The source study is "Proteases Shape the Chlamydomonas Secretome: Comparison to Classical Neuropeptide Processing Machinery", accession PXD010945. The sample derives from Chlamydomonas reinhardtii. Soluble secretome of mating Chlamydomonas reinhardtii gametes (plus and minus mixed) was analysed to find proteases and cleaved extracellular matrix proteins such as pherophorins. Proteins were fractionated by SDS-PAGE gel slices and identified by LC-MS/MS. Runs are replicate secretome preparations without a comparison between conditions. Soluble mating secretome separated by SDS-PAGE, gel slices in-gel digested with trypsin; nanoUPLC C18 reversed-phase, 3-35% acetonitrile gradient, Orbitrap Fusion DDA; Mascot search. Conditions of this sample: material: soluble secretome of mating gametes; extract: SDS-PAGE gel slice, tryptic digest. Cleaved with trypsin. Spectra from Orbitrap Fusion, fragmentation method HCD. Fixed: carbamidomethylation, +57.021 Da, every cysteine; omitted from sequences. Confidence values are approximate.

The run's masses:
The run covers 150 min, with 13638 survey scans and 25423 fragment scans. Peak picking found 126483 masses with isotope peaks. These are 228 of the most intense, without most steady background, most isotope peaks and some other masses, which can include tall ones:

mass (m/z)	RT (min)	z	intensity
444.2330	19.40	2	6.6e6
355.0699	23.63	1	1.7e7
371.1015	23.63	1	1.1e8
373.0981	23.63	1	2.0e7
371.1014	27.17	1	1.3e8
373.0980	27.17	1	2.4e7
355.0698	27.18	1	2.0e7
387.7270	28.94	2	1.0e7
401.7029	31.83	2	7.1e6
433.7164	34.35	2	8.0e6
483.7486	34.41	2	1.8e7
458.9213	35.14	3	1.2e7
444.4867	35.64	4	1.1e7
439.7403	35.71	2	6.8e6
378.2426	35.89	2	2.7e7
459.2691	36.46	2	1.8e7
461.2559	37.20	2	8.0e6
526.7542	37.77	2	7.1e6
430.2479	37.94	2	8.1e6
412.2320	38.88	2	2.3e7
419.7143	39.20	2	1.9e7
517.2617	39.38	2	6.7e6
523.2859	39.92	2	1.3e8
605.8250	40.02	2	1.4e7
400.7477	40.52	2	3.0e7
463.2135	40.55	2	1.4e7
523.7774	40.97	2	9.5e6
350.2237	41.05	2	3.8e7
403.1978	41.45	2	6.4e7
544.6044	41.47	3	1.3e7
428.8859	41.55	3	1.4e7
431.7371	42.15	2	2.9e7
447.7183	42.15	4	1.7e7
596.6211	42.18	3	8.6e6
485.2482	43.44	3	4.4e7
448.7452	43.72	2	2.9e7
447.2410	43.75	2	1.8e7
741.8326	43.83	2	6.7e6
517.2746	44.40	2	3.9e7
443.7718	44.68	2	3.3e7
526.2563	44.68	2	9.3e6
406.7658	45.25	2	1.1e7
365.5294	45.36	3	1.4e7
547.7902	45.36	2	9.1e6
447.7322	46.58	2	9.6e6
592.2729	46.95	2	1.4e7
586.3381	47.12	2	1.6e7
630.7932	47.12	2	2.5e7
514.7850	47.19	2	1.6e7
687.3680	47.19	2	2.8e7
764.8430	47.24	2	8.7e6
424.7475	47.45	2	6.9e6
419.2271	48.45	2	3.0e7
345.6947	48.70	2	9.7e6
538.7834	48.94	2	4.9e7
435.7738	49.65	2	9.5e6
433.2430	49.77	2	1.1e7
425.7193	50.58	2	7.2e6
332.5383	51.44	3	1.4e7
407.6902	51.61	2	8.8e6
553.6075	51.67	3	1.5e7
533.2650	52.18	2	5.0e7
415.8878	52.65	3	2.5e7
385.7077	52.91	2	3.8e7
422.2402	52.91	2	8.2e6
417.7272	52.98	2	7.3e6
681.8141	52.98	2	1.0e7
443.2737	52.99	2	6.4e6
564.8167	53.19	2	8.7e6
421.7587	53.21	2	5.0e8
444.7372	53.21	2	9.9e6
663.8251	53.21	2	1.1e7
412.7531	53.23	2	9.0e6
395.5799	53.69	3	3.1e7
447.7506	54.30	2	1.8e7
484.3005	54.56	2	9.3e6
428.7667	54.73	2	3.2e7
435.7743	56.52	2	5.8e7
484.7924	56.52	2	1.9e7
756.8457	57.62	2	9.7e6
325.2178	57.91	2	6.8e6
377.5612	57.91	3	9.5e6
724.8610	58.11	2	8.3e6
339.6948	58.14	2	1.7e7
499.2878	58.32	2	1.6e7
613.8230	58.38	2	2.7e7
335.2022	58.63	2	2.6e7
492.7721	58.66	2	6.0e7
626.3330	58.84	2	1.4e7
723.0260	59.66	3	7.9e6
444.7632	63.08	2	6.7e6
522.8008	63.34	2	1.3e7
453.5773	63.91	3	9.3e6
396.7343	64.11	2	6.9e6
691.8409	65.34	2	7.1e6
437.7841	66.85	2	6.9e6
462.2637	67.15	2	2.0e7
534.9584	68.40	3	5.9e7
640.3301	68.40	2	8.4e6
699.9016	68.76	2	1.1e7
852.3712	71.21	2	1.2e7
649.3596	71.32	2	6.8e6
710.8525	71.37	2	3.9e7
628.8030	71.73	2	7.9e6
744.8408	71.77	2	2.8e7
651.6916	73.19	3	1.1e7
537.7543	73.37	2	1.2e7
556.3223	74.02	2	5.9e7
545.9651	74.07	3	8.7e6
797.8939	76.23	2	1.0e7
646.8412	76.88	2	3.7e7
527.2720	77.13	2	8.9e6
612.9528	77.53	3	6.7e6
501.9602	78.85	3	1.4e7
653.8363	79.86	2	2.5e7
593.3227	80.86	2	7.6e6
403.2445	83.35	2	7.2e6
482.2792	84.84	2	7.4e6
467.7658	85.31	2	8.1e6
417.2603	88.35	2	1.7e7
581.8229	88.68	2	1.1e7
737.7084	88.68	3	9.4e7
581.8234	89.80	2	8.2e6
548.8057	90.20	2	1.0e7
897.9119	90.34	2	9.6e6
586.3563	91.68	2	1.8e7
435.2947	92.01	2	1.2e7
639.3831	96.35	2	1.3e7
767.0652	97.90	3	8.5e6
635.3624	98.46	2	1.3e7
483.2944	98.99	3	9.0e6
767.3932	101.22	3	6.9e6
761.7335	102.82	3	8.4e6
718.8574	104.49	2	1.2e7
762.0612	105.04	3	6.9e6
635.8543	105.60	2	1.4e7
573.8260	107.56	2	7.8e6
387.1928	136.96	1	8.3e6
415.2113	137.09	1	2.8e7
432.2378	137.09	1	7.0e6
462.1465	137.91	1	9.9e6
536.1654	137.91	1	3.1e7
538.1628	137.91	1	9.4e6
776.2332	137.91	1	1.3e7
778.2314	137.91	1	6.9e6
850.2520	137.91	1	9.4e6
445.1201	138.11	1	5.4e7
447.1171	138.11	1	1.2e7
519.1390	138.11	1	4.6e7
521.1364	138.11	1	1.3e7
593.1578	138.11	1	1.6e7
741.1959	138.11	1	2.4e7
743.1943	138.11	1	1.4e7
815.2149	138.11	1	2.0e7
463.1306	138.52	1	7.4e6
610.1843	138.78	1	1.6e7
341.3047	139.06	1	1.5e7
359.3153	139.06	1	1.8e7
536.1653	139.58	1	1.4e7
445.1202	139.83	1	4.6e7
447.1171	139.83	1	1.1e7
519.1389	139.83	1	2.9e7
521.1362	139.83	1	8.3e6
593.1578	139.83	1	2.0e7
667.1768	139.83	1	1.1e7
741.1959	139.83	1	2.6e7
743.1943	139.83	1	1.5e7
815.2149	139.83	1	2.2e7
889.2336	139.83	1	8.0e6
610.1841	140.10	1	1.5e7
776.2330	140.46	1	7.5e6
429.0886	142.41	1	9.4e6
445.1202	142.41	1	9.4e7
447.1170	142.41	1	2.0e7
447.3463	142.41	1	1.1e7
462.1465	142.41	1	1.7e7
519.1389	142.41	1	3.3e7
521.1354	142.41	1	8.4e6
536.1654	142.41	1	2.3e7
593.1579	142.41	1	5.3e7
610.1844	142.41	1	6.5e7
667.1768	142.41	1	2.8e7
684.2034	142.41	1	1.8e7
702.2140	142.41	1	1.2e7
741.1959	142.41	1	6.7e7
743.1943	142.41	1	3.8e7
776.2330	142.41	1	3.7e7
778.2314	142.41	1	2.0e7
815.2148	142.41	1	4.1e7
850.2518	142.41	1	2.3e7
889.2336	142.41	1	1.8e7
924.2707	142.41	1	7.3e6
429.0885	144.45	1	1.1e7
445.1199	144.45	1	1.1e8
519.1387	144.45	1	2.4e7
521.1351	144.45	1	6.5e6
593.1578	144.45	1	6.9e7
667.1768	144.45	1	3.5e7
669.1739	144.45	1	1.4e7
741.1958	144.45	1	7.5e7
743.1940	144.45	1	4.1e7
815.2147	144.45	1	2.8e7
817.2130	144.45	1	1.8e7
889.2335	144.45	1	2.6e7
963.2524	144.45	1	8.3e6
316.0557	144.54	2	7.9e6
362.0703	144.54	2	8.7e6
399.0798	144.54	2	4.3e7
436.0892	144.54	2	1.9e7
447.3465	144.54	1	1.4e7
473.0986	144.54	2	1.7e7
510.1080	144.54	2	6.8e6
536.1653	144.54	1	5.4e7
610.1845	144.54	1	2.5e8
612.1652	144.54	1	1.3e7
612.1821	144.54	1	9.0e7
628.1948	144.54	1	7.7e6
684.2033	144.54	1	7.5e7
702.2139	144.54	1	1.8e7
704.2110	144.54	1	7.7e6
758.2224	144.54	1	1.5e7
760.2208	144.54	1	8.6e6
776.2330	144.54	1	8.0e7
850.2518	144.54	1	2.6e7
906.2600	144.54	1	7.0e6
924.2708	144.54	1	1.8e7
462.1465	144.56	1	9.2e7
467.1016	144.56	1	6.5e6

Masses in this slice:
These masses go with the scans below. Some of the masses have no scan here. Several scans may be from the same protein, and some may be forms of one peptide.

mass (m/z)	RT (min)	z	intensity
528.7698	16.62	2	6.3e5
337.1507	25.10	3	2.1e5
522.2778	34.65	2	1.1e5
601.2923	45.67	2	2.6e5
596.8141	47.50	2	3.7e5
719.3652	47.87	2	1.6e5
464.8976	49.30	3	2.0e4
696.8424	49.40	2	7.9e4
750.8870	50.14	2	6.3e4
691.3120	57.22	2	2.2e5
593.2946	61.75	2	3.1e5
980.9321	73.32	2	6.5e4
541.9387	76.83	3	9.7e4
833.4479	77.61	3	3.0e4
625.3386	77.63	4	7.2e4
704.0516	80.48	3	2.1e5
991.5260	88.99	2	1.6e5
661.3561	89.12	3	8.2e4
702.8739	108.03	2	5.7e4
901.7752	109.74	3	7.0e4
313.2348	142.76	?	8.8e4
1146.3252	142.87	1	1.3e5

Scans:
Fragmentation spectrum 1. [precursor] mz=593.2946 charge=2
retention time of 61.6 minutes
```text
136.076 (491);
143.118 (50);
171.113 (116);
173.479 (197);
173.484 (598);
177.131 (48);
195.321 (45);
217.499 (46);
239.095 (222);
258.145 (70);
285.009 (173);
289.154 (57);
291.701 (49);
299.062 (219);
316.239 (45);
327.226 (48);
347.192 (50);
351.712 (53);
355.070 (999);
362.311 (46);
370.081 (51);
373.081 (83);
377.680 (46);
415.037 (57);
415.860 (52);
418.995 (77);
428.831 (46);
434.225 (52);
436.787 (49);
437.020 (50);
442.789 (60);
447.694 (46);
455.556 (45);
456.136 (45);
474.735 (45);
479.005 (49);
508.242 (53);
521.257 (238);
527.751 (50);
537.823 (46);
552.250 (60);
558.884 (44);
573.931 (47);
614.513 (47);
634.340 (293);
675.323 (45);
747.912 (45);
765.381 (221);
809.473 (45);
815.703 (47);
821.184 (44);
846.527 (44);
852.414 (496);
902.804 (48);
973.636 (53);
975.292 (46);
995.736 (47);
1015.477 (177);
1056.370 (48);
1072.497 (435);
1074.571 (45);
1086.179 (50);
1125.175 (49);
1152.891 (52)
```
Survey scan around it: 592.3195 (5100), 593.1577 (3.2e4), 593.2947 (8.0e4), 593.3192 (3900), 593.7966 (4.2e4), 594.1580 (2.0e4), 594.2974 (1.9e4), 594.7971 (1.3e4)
Peak labels:
852.414  y8
136.076  Imm-Y
1072.497  y10
634.340  y6
521.257  y5
765.381  y7
1015.477  y9
171.113  b2
258.145  y2-H2O
552.250  b5
508.242  y9^2
434.225  y4
527.751  y10-H2O^2
143.118  a2
347.192  y3
Call: IGYSMISSAEK, 0.99

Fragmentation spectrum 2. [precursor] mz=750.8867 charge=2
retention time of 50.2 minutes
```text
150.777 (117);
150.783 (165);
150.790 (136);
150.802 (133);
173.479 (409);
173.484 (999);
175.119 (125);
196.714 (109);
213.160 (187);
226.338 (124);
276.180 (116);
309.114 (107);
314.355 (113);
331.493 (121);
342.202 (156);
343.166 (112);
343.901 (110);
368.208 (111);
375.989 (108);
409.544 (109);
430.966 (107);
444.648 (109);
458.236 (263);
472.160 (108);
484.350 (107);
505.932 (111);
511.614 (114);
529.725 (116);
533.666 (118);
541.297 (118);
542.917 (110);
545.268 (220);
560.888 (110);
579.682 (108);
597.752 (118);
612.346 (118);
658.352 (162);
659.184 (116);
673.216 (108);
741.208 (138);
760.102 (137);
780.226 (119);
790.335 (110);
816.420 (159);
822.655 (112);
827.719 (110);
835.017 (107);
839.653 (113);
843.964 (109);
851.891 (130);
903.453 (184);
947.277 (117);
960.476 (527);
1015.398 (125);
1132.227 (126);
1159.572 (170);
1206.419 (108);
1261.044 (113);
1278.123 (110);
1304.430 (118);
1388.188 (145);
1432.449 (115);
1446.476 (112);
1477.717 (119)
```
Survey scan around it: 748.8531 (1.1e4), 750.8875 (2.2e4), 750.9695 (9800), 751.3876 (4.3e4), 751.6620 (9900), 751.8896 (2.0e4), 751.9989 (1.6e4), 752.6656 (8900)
Peak labels:
960.476  y10
458.236  y4
545.268  y5
213.160  b2
903.453  y9
1159.572  y12
658.352  y6
816.420  y8
342.202  b3
175.119  y1
541.297  b5
Call: VLEAQGSSALSPADR, 0.99

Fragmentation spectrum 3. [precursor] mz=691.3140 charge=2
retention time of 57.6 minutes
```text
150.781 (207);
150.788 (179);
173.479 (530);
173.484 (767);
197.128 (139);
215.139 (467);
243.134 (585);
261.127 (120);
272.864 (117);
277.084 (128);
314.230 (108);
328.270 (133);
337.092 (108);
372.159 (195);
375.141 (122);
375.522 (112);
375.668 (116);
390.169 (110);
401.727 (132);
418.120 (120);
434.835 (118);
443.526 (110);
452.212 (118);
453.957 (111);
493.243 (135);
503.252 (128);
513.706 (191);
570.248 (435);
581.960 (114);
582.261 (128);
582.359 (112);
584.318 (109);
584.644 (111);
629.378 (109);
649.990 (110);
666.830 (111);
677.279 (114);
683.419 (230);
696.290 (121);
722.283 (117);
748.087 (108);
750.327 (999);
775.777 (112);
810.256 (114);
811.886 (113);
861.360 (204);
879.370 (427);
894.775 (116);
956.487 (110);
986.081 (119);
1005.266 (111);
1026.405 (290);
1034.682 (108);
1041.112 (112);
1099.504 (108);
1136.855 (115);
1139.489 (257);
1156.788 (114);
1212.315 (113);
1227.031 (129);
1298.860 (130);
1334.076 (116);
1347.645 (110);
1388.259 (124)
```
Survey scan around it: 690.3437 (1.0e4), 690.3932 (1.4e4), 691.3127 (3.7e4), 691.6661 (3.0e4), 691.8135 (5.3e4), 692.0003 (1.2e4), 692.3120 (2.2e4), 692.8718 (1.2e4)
Peak labels:
750.327  y6
243.134  b2
215.139  a2
570.248  y9^2
879.370  y7
1026.405  y8
1139.489  y9
861.360  y7-H2O
372.159  int. EIM[Oxidation]-H2O
513.706  y8^2
493.243  y4
503.252  b4
418.120  int. PCC
375.668  y6^2
390.169  int. EIM[Oxidation]
Call: LEIM[Oxidation]EPCCSVK, 0.99

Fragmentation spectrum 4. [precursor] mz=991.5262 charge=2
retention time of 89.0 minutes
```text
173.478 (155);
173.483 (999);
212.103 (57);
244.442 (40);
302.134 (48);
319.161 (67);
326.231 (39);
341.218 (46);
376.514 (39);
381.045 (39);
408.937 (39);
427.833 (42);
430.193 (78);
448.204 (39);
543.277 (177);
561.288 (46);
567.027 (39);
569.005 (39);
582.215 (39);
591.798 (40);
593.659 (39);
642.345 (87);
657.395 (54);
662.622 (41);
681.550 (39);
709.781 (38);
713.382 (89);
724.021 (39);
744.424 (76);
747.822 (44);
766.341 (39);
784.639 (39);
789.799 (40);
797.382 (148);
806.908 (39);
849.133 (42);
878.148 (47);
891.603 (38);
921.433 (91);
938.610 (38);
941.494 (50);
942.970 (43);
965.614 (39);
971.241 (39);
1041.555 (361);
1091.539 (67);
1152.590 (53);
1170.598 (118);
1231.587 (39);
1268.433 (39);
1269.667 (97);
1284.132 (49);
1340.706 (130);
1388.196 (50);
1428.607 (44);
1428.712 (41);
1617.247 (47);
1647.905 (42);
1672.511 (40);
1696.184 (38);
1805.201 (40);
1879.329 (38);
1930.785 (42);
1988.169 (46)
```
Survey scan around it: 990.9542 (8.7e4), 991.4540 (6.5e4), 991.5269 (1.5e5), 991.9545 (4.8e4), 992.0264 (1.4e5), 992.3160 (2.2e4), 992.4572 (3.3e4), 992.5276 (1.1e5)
Peak labels:
1041.555  y11
543.277  b5
1340.706  y14
1170.598  y12
1269.667  y13
713.382  b7
642.345  b6
430.193  b4
744.424  y8
657.395  y7
1152.590  y12-H2O
941.494  b9
302.134  b3
341.218  int. VQL
Call: SDVQLVAVEPAESPVLSGGK, 0.90

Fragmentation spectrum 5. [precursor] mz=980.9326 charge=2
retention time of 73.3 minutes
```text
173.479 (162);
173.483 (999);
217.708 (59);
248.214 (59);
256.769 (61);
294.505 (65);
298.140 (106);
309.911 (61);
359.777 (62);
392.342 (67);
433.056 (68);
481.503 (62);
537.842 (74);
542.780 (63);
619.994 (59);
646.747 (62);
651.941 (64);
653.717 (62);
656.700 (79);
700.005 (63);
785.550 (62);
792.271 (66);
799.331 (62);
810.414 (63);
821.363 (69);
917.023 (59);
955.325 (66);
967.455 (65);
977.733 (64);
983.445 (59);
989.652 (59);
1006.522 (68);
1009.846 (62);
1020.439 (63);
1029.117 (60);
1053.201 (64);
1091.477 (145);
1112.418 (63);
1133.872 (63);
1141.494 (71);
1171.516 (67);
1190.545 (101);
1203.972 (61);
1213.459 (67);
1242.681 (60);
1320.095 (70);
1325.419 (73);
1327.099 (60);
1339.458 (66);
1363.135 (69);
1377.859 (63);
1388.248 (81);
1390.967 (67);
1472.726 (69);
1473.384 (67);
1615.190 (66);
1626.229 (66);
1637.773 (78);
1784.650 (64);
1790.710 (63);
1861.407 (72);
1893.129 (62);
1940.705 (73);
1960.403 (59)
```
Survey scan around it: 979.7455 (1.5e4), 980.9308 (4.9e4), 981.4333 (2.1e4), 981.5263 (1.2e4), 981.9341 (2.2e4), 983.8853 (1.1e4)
Peak labels:
1091.477  y9
298.140  b3
1190.545  y10
1141.494  b12
1020.439  y8
Call: APEAAEDSVAAELEDCQR, 0.80

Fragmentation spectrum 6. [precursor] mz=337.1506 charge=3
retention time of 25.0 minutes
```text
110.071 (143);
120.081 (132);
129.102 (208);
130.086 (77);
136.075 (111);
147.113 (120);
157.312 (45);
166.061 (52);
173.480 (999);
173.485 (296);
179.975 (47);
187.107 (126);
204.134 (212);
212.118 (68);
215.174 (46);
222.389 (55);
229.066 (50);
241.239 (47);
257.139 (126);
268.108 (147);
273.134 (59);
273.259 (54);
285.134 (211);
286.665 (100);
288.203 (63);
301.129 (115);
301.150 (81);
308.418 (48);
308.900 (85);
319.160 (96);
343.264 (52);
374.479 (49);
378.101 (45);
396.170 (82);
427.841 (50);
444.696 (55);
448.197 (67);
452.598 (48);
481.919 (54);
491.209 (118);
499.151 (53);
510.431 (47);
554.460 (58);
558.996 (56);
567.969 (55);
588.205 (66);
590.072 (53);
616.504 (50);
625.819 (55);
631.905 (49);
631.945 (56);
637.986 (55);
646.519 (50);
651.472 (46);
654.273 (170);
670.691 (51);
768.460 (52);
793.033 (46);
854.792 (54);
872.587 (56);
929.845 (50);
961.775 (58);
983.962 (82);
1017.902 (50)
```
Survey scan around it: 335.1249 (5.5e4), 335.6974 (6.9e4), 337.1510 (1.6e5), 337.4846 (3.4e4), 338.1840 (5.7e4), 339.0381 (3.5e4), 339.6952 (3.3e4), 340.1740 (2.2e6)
Peak labels:
204.134  y2
129.102  y1-H2O
654.273  y6
110.071  Imm-H
120.081  Imm-F
187.107  y2-NH3
147.113  y1
491.209  y5
136.075  Imm-Y
319.160  y3
396.170  y7^2
301.150  y3-H2O
130.086  y1-NH3
448.197  int. FHY
Call: AFHYGDDGK, 0.99

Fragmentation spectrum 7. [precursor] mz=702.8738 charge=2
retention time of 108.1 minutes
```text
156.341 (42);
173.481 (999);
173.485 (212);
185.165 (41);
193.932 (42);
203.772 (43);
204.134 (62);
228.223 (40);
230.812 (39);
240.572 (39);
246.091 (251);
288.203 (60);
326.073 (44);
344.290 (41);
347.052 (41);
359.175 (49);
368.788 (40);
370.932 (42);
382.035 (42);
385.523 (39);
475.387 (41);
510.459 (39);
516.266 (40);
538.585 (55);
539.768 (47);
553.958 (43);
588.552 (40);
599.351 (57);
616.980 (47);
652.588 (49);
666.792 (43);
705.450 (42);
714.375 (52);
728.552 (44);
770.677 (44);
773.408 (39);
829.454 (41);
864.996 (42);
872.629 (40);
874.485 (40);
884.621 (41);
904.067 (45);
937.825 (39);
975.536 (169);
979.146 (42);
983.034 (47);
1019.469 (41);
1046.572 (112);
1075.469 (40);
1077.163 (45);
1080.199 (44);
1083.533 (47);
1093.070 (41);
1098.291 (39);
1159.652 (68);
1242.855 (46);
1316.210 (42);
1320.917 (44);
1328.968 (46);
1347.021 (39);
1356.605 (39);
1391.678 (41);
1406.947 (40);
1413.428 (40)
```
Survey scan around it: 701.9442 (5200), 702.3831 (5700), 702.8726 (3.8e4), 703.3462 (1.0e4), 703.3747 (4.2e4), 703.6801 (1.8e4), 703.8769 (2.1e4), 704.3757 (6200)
Peak labels:
246.091  b2
975.536  y9
1046.572  y10
1159.652  y11
204.134  y2
359.175  b3
874.485  y8
Call: MNIATDVTELIGK, 0.90

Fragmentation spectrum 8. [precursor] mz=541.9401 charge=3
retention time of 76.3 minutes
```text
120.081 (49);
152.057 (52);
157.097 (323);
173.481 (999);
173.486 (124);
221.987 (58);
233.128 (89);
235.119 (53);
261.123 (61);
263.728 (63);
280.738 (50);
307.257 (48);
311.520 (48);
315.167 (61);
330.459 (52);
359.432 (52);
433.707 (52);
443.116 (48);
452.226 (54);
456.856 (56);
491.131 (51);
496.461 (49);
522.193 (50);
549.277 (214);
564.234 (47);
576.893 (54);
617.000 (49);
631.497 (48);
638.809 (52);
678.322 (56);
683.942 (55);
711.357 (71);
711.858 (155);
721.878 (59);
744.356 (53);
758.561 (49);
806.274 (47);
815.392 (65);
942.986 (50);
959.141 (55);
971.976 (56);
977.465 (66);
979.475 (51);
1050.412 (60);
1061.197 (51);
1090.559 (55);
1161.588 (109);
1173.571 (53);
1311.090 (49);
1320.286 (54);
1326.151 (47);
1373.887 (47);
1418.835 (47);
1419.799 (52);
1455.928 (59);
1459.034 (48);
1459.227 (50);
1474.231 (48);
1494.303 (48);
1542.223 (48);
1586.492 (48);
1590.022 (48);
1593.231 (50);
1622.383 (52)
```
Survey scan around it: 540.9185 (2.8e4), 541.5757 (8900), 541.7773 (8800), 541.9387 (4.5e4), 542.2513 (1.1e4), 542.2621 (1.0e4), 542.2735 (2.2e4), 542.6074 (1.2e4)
Peak labels: no assignments
Call: no confident match

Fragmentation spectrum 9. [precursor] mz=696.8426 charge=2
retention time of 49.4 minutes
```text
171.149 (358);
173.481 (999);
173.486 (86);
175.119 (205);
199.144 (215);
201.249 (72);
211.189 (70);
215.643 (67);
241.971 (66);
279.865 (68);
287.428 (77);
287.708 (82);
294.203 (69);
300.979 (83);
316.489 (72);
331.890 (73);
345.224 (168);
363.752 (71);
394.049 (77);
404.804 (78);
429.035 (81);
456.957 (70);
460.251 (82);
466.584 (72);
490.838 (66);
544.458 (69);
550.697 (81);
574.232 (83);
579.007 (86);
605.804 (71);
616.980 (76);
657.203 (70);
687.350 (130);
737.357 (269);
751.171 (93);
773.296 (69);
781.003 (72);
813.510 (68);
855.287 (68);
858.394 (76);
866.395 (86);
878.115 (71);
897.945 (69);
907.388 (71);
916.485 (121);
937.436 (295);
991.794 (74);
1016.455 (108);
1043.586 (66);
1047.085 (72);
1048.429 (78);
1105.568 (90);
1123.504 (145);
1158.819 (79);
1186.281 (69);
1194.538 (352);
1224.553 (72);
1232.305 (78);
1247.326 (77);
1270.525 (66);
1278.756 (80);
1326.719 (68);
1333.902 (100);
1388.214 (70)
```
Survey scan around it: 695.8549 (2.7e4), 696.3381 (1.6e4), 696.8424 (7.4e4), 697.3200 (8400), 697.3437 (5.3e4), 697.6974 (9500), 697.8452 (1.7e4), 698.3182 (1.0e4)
Peak labels:
171.149  a2
1194.538  y12
937.436  y9
737.357  y7
199.144  b2
175.119  y1
345.224  y3
1123.504  y11
866.395  y8
460.251  y4
Call: VVAGEAEGGYDGIR, 0.99

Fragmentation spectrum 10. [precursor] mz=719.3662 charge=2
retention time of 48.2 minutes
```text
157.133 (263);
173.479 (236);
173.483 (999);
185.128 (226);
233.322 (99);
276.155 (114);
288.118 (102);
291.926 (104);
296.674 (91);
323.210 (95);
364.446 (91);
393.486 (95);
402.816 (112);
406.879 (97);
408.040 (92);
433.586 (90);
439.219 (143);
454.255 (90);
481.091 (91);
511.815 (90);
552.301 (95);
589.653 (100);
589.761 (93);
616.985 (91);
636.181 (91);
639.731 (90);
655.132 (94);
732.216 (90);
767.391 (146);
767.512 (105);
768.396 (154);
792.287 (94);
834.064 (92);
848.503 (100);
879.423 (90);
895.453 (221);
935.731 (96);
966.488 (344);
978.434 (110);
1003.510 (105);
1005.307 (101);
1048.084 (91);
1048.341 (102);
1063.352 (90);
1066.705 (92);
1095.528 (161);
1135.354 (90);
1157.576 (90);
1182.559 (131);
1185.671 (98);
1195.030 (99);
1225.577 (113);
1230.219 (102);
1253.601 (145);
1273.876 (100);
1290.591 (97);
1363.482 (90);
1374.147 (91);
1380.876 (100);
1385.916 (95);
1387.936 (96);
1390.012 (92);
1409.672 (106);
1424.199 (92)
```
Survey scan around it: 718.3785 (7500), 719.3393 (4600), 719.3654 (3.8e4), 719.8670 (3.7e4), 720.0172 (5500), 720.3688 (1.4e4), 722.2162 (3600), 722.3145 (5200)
Peak labels:
966.488  y8
157.133  a2
185.128  b2
895.453  y7
1095.528  y9
767.391  y6
1253.601  y11
439.219  y3
1182.559  y10
276.155  y2
288.118  int. ASE
552.301  y4
Call: LAASEAQSQLYEK, 0.99

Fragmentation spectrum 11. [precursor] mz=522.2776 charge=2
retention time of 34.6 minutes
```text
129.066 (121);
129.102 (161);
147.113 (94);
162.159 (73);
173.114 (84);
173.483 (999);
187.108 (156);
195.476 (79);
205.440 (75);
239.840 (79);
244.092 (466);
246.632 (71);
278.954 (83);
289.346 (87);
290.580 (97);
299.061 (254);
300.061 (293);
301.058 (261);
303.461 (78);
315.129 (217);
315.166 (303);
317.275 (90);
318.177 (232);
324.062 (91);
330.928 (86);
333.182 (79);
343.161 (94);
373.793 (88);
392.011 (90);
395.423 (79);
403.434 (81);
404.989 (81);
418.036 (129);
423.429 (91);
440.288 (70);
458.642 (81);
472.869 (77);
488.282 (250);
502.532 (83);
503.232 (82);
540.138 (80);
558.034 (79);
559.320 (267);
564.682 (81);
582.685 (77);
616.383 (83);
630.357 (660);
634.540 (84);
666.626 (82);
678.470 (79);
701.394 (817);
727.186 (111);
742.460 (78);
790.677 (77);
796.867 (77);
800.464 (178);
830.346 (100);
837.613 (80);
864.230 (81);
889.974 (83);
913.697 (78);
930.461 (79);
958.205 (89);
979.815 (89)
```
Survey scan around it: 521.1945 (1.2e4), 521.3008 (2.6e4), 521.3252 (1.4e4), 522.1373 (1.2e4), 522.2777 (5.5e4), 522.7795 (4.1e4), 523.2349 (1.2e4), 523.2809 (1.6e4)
Peak labels:
701.394  y9
630.357  y8
244.092  b3
315.166  a4
559.320  y7
488.282  y6
318.177  y4
800.464  y10
129.102  y1-H2O
187.108  y2-NH3
129.066  b2
147.113  y1
343.161  b4
Call: AGDVAAAGLGGGK, 0.99

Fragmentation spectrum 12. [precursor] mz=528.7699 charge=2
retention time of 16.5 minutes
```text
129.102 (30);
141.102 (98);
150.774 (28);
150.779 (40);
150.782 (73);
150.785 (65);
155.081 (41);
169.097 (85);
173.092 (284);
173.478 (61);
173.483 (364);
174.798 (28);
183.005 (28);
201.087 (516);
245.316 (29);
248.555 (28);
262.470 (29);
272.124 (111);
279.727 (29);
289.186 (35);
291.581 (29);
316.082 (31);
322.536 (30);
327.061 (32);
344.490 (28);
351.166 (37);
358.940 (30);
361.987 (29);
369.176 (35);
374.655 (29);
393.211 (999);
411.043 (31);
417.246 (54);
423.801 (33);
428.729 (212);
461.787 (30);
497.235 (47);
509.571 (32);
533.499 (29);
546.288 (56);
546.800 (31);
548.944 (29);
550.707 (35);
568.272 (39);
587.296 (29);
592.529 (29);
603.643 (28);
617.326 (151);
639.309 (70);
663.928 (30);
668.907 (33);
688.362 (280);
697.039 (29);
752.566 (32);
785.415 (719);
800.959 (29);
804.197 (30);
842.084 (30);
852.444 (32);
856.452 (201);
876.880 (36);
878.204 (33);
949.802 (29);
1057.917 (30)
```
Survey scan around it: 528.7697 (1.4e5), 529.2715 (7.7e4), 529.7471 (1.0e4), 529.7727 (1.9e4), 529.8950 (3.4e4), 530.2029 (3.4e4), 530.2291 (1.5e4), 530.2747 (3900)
Peak labels: no assignments
Call: no reliable match

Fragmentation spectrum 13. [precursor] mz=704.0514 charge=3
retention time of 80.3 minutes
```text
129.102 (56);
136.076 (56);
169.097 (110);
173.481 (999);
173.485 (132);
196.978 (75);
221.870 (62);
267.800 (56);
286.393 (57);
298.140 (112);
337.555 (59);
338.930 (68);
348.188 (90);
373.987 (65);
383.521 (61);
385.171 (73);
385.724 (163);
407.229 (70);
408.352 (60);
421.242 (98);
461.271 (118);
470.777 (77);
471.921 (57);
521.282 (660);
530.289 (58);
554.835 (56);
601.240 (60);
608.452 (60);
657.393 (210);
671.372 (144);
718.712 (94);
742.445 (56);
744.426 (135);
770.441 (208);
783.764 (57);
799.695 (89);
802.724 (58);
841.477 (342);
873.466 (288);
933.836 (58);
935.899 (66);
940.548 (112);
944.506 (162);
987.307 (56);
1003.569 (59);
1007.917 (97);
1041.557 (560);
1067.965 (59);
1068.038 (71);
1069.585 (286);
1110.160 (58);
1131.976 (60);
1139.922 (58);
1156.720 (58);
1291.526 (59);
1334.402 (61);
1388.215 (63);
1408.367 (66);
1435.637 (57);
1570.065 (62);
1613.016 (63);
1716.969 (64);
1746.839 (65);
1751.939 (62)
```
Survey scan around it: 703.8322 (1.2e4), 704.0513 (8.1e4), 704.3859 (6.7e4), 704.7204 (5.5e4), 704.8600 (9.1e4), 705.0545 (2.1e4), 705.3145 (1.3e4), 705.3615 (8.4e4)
Compared with scan 4, this peptide measures about 128.09 Da heavier. Shared peaks include scan 4's y7, y8 and y11. Moved by the same mass: scan 4's b5 to 671.372 (b6 here), b6 to 770.441 (b7 here), b7 to 841.477 (b8 here), b9 to 1069.585 (b10 here).
Peak labels:
521.282  y11^2
1041.557  y11
841.477  b8
873.466  y9
1069.585  b10
657.393  y7
770.441  b7
385.724  b7^2
944.506  y10
671.372  b6
744.426  y8
461.271  y5
298.140  int. EPA
940.548  b9
169.097  int. PA
421.242  b8^2
348.188  y4
470.777  b9^2
385.171  int. PAES
742.445  a7
129.102  y1-H2O
Call: KSDVQLVAVEPAESPVLSGGK, 0.99

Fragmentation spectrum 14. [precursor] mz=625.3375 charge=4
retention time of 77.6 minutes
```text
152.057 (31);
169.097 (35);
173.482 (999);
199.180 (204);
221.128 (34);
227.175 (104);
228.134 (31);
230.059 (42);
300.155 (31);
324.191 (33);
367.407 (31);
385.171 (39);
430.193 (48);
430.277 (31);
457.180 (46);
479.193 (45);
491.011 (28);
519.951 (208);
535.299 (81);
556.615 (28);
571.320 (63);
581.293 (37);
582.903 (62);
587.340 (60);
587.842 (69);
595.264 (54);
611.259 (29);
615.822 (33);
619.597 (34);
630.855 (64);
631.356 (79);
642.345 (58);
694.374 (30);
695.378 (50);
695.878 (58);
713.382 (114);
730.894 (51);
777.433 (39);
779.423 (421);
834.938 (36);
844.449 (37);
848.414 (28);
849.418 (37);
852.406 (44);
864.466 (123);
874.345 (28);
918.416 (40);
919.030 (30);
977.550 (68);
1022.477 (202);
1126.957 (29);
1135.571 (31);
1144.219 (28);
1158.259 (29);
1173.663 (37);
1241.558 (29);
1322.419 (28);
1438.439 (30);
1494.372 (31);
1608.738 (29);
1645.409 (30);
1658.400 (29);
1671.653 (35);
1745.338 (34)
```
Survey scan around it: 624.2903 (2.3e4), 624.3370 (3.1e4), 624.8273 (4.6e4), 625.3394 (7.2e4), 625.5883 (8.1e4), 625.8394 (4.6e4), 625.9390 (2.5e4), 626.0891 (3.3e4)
Against scan 4, this peptide measures about 516.28 Da heavier. Shared peaks include scan 4's b4, b6 and b7. Shifted by that mass: that scan's y7 to 1173.663 (y12 here).
Peak labels:
779.423  y16^2
519.951  y16^3
864.466  y9
713.382  b7
535.299  y5
631.356  y13^2 isotope
587.842  y12^2 isotope
977.550  y10
630.855  y13^2
587.340  y12^2
642.345  b6
695.878  y14^2 isotope
730.894  y15^2
695.378  y14^2
430.193  b4
777.433  y8
385.171  int. PAES
581.293  int. PAESPV
1173.663  y12
834.938  y17-H2O^2
300.155  int. AVE
Call: SDVQLVAVEPAESPVLSGGKPGPHK, 0.99

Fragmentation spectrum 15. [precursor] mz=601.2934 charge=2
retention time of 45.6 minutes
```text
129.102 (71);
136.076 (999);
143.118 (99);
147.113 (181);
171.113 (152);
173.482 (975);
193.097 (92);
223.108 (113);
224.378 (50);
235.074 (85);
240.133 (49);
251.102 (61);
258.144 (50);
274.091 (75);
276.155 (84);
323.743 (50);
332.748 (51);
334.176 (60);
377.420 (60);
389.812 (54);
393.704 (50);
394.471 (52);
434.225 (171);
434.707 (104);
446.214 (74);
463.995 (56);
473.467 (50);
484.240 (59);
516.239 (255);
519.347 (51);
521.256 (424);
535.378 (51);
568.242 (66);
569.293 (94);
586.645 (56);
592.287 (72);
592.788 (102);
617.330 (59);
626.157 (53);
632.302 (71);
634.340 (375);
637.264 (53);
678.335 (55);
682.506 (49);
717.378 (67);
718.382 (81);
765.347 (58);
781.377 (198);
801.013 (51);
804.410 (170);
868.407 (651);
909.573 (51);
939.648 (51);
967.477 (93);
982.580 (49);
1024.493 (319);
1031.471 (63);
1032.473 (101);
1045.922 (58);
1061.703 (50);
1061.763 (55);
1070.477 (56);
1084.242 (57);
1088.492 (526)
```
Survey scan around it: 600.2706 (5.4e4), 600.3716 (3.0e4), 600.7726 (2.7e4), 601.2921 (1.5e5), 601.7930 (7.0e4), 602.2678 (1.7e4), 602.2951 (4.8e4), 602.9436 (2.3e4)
Against scan 1, the neutral mass is about 16.00 Da heavier. Shared peaks include that scan's b2, y4, y5 and y6. Shifted by that mass, divided by the ion's charge: that scan's b5 to 568.242, y7 to 781.377, y8 to 868.407, y9 to 1031.471, y9^2 to 516.239.
Peak labels:
136.076  Imm-Y
868.407  y8
1088.492  y10
521.256  y5
634.340  y6
1024.493  y10-CH4SO
516.239  y9^2
781.377  y7
147.113  y1
434.225  y4
804.410  y8-CH4SO
171.113  b2
223.108  int. YS-CO
434.707  y8^2
592.788  parent-H2O^2 isotope
143.118  a2
569.293  parent-CH4SO^2
967.477  y9-CH4SO
235.074  int. SM[Oxidation]
276.155  y2
592.287  parent-H2O^2
129.102  y1-H2O
717.378  y7-CH4SO
568.242  b5
1031.471  y9
251.102  int. YS
334.176  b3
484.240  y9-CH4SO^2
617.330  b6-CH4SO
1070.477  y10-H2O
258.144  y2-H2O
Call: IGYSM[Oxidation]ISSAEK, 0.99

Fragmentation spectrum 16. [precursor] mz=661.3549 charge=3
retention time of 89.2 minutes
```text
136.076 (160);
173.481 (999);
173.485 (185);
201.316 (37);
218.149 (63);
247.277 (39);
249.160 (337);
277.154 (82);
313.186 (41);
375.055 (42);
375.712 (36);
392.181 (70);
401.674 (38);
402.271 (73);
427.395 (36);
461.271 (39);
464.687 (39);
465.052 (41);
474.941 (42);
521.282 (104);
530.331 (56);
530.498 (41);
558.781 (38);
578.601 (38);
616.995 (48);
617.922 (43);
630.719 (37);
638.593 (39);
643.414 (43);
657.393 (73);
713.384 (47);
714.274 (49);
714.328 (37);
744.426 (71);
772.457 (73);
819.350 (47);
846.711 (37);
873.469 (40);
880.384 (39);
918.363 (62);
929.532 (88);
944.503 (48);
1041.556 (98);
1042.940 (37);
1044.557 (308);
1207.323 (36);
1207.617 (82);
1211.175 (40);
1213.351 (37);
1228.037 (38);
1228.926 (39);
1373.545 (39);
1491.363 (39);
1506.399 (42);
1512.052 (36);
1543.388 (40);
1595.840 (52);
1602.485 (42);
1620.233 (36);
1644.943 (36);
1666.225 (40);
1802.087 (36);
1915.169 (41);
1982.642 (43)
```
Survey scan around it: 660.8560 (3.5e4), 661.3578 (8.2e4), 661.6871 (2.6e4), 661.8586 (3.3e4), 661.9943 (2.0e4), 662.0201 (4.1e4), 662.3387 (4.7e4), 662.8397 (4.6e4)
Same neutral mass as scan 4, in a different charge state and at about the same time. Recurring here: that scan's b7, y7, y8 and y11.
Peak labels:
521.282  y11^2
1041.556  y11
657.393  y7
744.426  y8
944.503  y10
713.384  b7
873.469  y9
461.271  y5
Call: SDVQLVAVEPAESPVLSGGK, 0.90

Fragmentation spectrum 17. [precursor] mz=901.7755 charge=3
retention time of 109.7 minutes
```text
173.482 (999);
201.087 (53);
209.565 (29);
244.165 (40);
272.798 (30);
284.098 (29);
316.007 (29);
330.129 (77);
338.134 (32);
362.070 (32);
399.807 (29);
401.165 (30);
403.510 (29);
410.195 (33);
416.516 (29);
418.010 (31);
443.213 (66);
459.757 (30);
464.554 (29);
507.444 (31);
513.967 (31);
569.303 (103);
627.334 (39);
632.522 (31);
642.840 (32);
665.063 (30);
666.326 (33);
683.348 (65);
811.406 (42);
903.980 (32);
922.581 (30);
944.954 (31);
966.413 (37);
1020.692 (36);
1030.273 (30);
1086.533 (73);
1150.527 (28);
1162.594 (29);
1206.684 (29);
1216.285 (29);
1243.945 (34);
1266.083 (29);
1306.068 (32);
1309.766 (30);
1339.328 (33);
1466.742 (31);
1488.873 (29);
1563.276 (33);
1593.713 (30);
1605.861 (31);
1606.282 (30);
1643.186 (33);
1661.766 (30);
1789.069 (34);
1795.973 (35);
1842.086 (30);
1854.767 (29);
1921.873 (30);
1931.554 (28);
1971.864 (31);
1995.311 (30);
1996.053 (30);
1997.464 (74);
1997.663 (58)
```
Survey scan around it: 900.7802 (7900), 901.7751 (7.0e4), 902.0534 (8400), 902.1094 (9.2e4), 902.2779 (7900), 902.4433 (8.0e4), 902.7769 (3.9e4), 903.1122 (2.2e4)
Peak labels:
569.303  y5
330.129  b3
1086.533  y9
443.213  b4
683.348  y6
201.087  b2
811.406  y7
244.165  y2
627.334  b6
666.326  y6-NH3
944.954  y16^2
Call: AEEILASTPDAFMLQQFQNPNNPK, 0.90

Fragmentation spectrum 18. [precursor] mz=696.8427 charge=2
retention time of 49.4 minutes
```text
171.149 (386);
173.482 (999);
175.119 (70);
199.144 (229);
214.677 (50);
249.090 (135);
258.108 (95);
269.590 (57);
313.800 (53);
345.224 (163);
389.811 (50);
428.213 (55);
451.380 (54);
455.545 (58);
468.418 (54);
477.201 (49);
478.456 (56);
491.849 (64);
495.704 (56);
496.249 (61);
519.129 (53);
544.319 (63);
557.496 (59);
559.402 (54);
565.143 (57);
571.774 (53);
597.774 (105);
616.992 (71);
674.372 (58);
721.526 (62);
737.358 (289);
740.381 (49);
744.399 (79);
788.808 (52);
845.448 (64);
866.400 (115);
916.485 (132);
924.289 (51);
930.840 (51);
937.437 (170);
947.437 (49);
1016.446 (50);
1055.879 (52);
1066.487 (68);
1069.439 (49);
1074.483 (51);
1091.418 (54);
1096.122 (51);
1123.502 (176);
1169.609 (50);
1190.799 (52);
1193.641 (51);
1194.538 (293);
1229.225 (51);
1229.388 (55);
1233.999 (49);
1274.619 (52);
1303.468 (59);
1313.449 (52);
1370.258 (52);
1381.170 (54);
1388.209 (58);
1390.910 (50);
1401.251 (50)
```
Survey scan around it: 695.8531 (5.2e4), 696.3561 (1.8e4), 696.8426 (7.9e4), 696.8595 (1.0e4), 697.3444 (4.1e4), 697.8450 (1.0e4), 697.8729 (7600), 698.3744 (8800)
Same precursor as scan 9 and at about the same time. The peaks in common include scan 9's b2, y1, y3, y7, y8, y9, y11 and y12.
Peak labels:
171.149  a2
1194.538  y12
737.358  y7
199.144  b2
1123.502  y11
937.437  y9
345.224  y3
866.400  y8
597.774  y12^2
258.108  int. AGE
175.119  y1
1066.487  y10
Call: VVAGEAEGGYDGIR, 0.99

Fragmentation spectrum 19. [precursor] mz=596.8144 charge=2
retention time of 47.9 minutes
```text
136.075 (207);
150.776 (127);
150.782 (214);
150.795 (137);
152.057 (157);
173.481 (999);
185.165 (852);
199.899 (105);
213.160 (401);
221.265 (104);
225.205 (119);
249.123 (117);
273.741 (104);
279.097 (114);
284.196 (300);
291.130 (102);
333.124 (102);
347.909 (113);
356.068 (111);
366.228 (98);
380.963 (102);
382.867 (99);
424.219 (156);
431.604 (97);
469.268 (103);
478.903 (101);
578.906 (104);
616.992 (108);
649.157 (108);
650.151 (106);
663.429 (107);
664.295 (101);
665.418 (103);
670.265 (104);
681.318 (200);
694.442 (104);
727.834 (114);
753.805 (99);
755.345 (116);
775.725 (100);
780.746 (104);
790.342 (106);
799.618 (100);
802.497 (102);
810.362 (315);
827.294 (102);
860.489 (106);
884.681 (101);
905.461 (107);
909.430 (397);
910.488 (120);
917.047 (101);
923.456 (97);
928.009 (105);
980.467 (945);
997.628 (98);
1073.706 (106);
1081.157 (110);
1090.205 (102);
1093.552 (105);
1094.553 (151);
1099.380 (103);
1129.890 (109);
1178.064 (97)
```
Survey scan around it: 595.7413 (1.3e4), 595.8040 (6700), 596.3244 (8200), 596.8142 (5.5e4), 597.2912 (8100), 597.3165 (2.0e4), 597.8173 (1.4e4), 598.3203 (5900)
Peak labels:
980.467  y8
185.165  a2
213.160  b2
909.430  y7
810.362  y6
284.196  b3
136.075  Imm-Y
681.318  y5
424.219  y3
1093.552  y9
664.295  y5-NH3
Call: VLAVEQEYNK, 0.99

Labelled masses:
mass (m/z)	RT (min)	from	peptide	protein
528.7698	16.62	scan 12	not assigned	-
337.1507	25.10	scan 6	AFHYGDDGK	Nucleosome assembly protein (A0A2K3DRG2)
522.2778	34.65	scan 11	AGDVAAAGLGGGK	Uncharacterized protein (A8HR93)
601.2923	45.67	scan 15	IGYSM[Oxidation]ISSAEK	Cysteine synthase (A8ISA9)
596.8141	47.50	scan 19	VLAVEQEYNK	Nucleosome assembly protein (A0A2K3DRG2)
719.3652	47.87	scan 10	LAASEAQSQLYEK	ODA1
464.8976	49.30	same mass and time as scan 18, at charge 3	VVAGEAEGGYDGIR	Uncharacterized protein (A8HR93)
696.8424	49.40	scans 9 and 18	VVAGEAEGGYDGIR	Uncharacterized protein (A8HR93)
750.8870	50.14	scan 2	VLEAQGSSALSPADR	Uncharacterized protein (A8HR93)
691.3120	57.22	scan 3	LEIM[Oxidation]EPCCSVK	Cysteine synthase (A8ISA9)
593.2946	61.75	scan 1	IGYSMISSAEK	Cysteine synthase (A8ISA9)
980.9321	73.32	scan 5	APEAAEDSVAAELEDCQR (uncertain)	Nucleosome assembly protein (A0A2K3DRG2), if the peptide is right
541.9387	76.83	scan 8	not assigned	-
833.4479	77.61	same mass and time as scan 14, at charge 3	SDVQLVAVEPAESPVLSGGKPGPHK	Cysteine synthase (A8ISA9)
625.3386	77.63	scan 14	SDVQLVAVEPAESPVLSGGKPGPHK	Cysteine synthase (A8ISA9)
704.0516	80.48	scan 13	KSDVQLVAVEPAESPVLSGGK	Cysteine synthase (A8ISA9)
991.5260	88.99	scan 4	SDVQLVAVEPAESPVLSGGK	Cysteine synthase (A8ISA9)
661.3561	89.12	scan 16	SDVQLVAVEPAESPVLSGGK	Cysteine synthase (A8ISA9)
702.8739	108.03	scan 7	MNIATDVTELIGK	Cysteine synthase (A8ISA9)
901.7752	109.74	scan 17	AEEILASTPDAFMLQQFQNPNNPK	Cysteine synthase (A8ISA9)
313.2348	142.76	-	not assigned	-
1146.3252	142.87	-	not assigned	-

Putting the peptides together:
- Scans 1, 3, 4, 7, 13, 14, 15, 16 and 17: 7 peptides of Cysteine synthase (CHLRE_16g685550v5, A8ISA9). These scans cover residues 38-50, 71-81, 84-94, 167-190 and 232-257 of its 359 residues.
- Scans 2, 9, 11 and 18: 3 peptides of Uncharacterized protein (CHLRE_13g563150v5, A8HR93). These scans cover residues 65-79, 172-184 and 336-349 of its 371 residues.
- Scans 6 and 19: 2 peptides of Nucleosome assembly protein (CHLRE_06g307600v5, A0A2K3DRG2). These scans cover residues 62-71 and 152-160 of its 307 residues. Scan 5 may belong here too.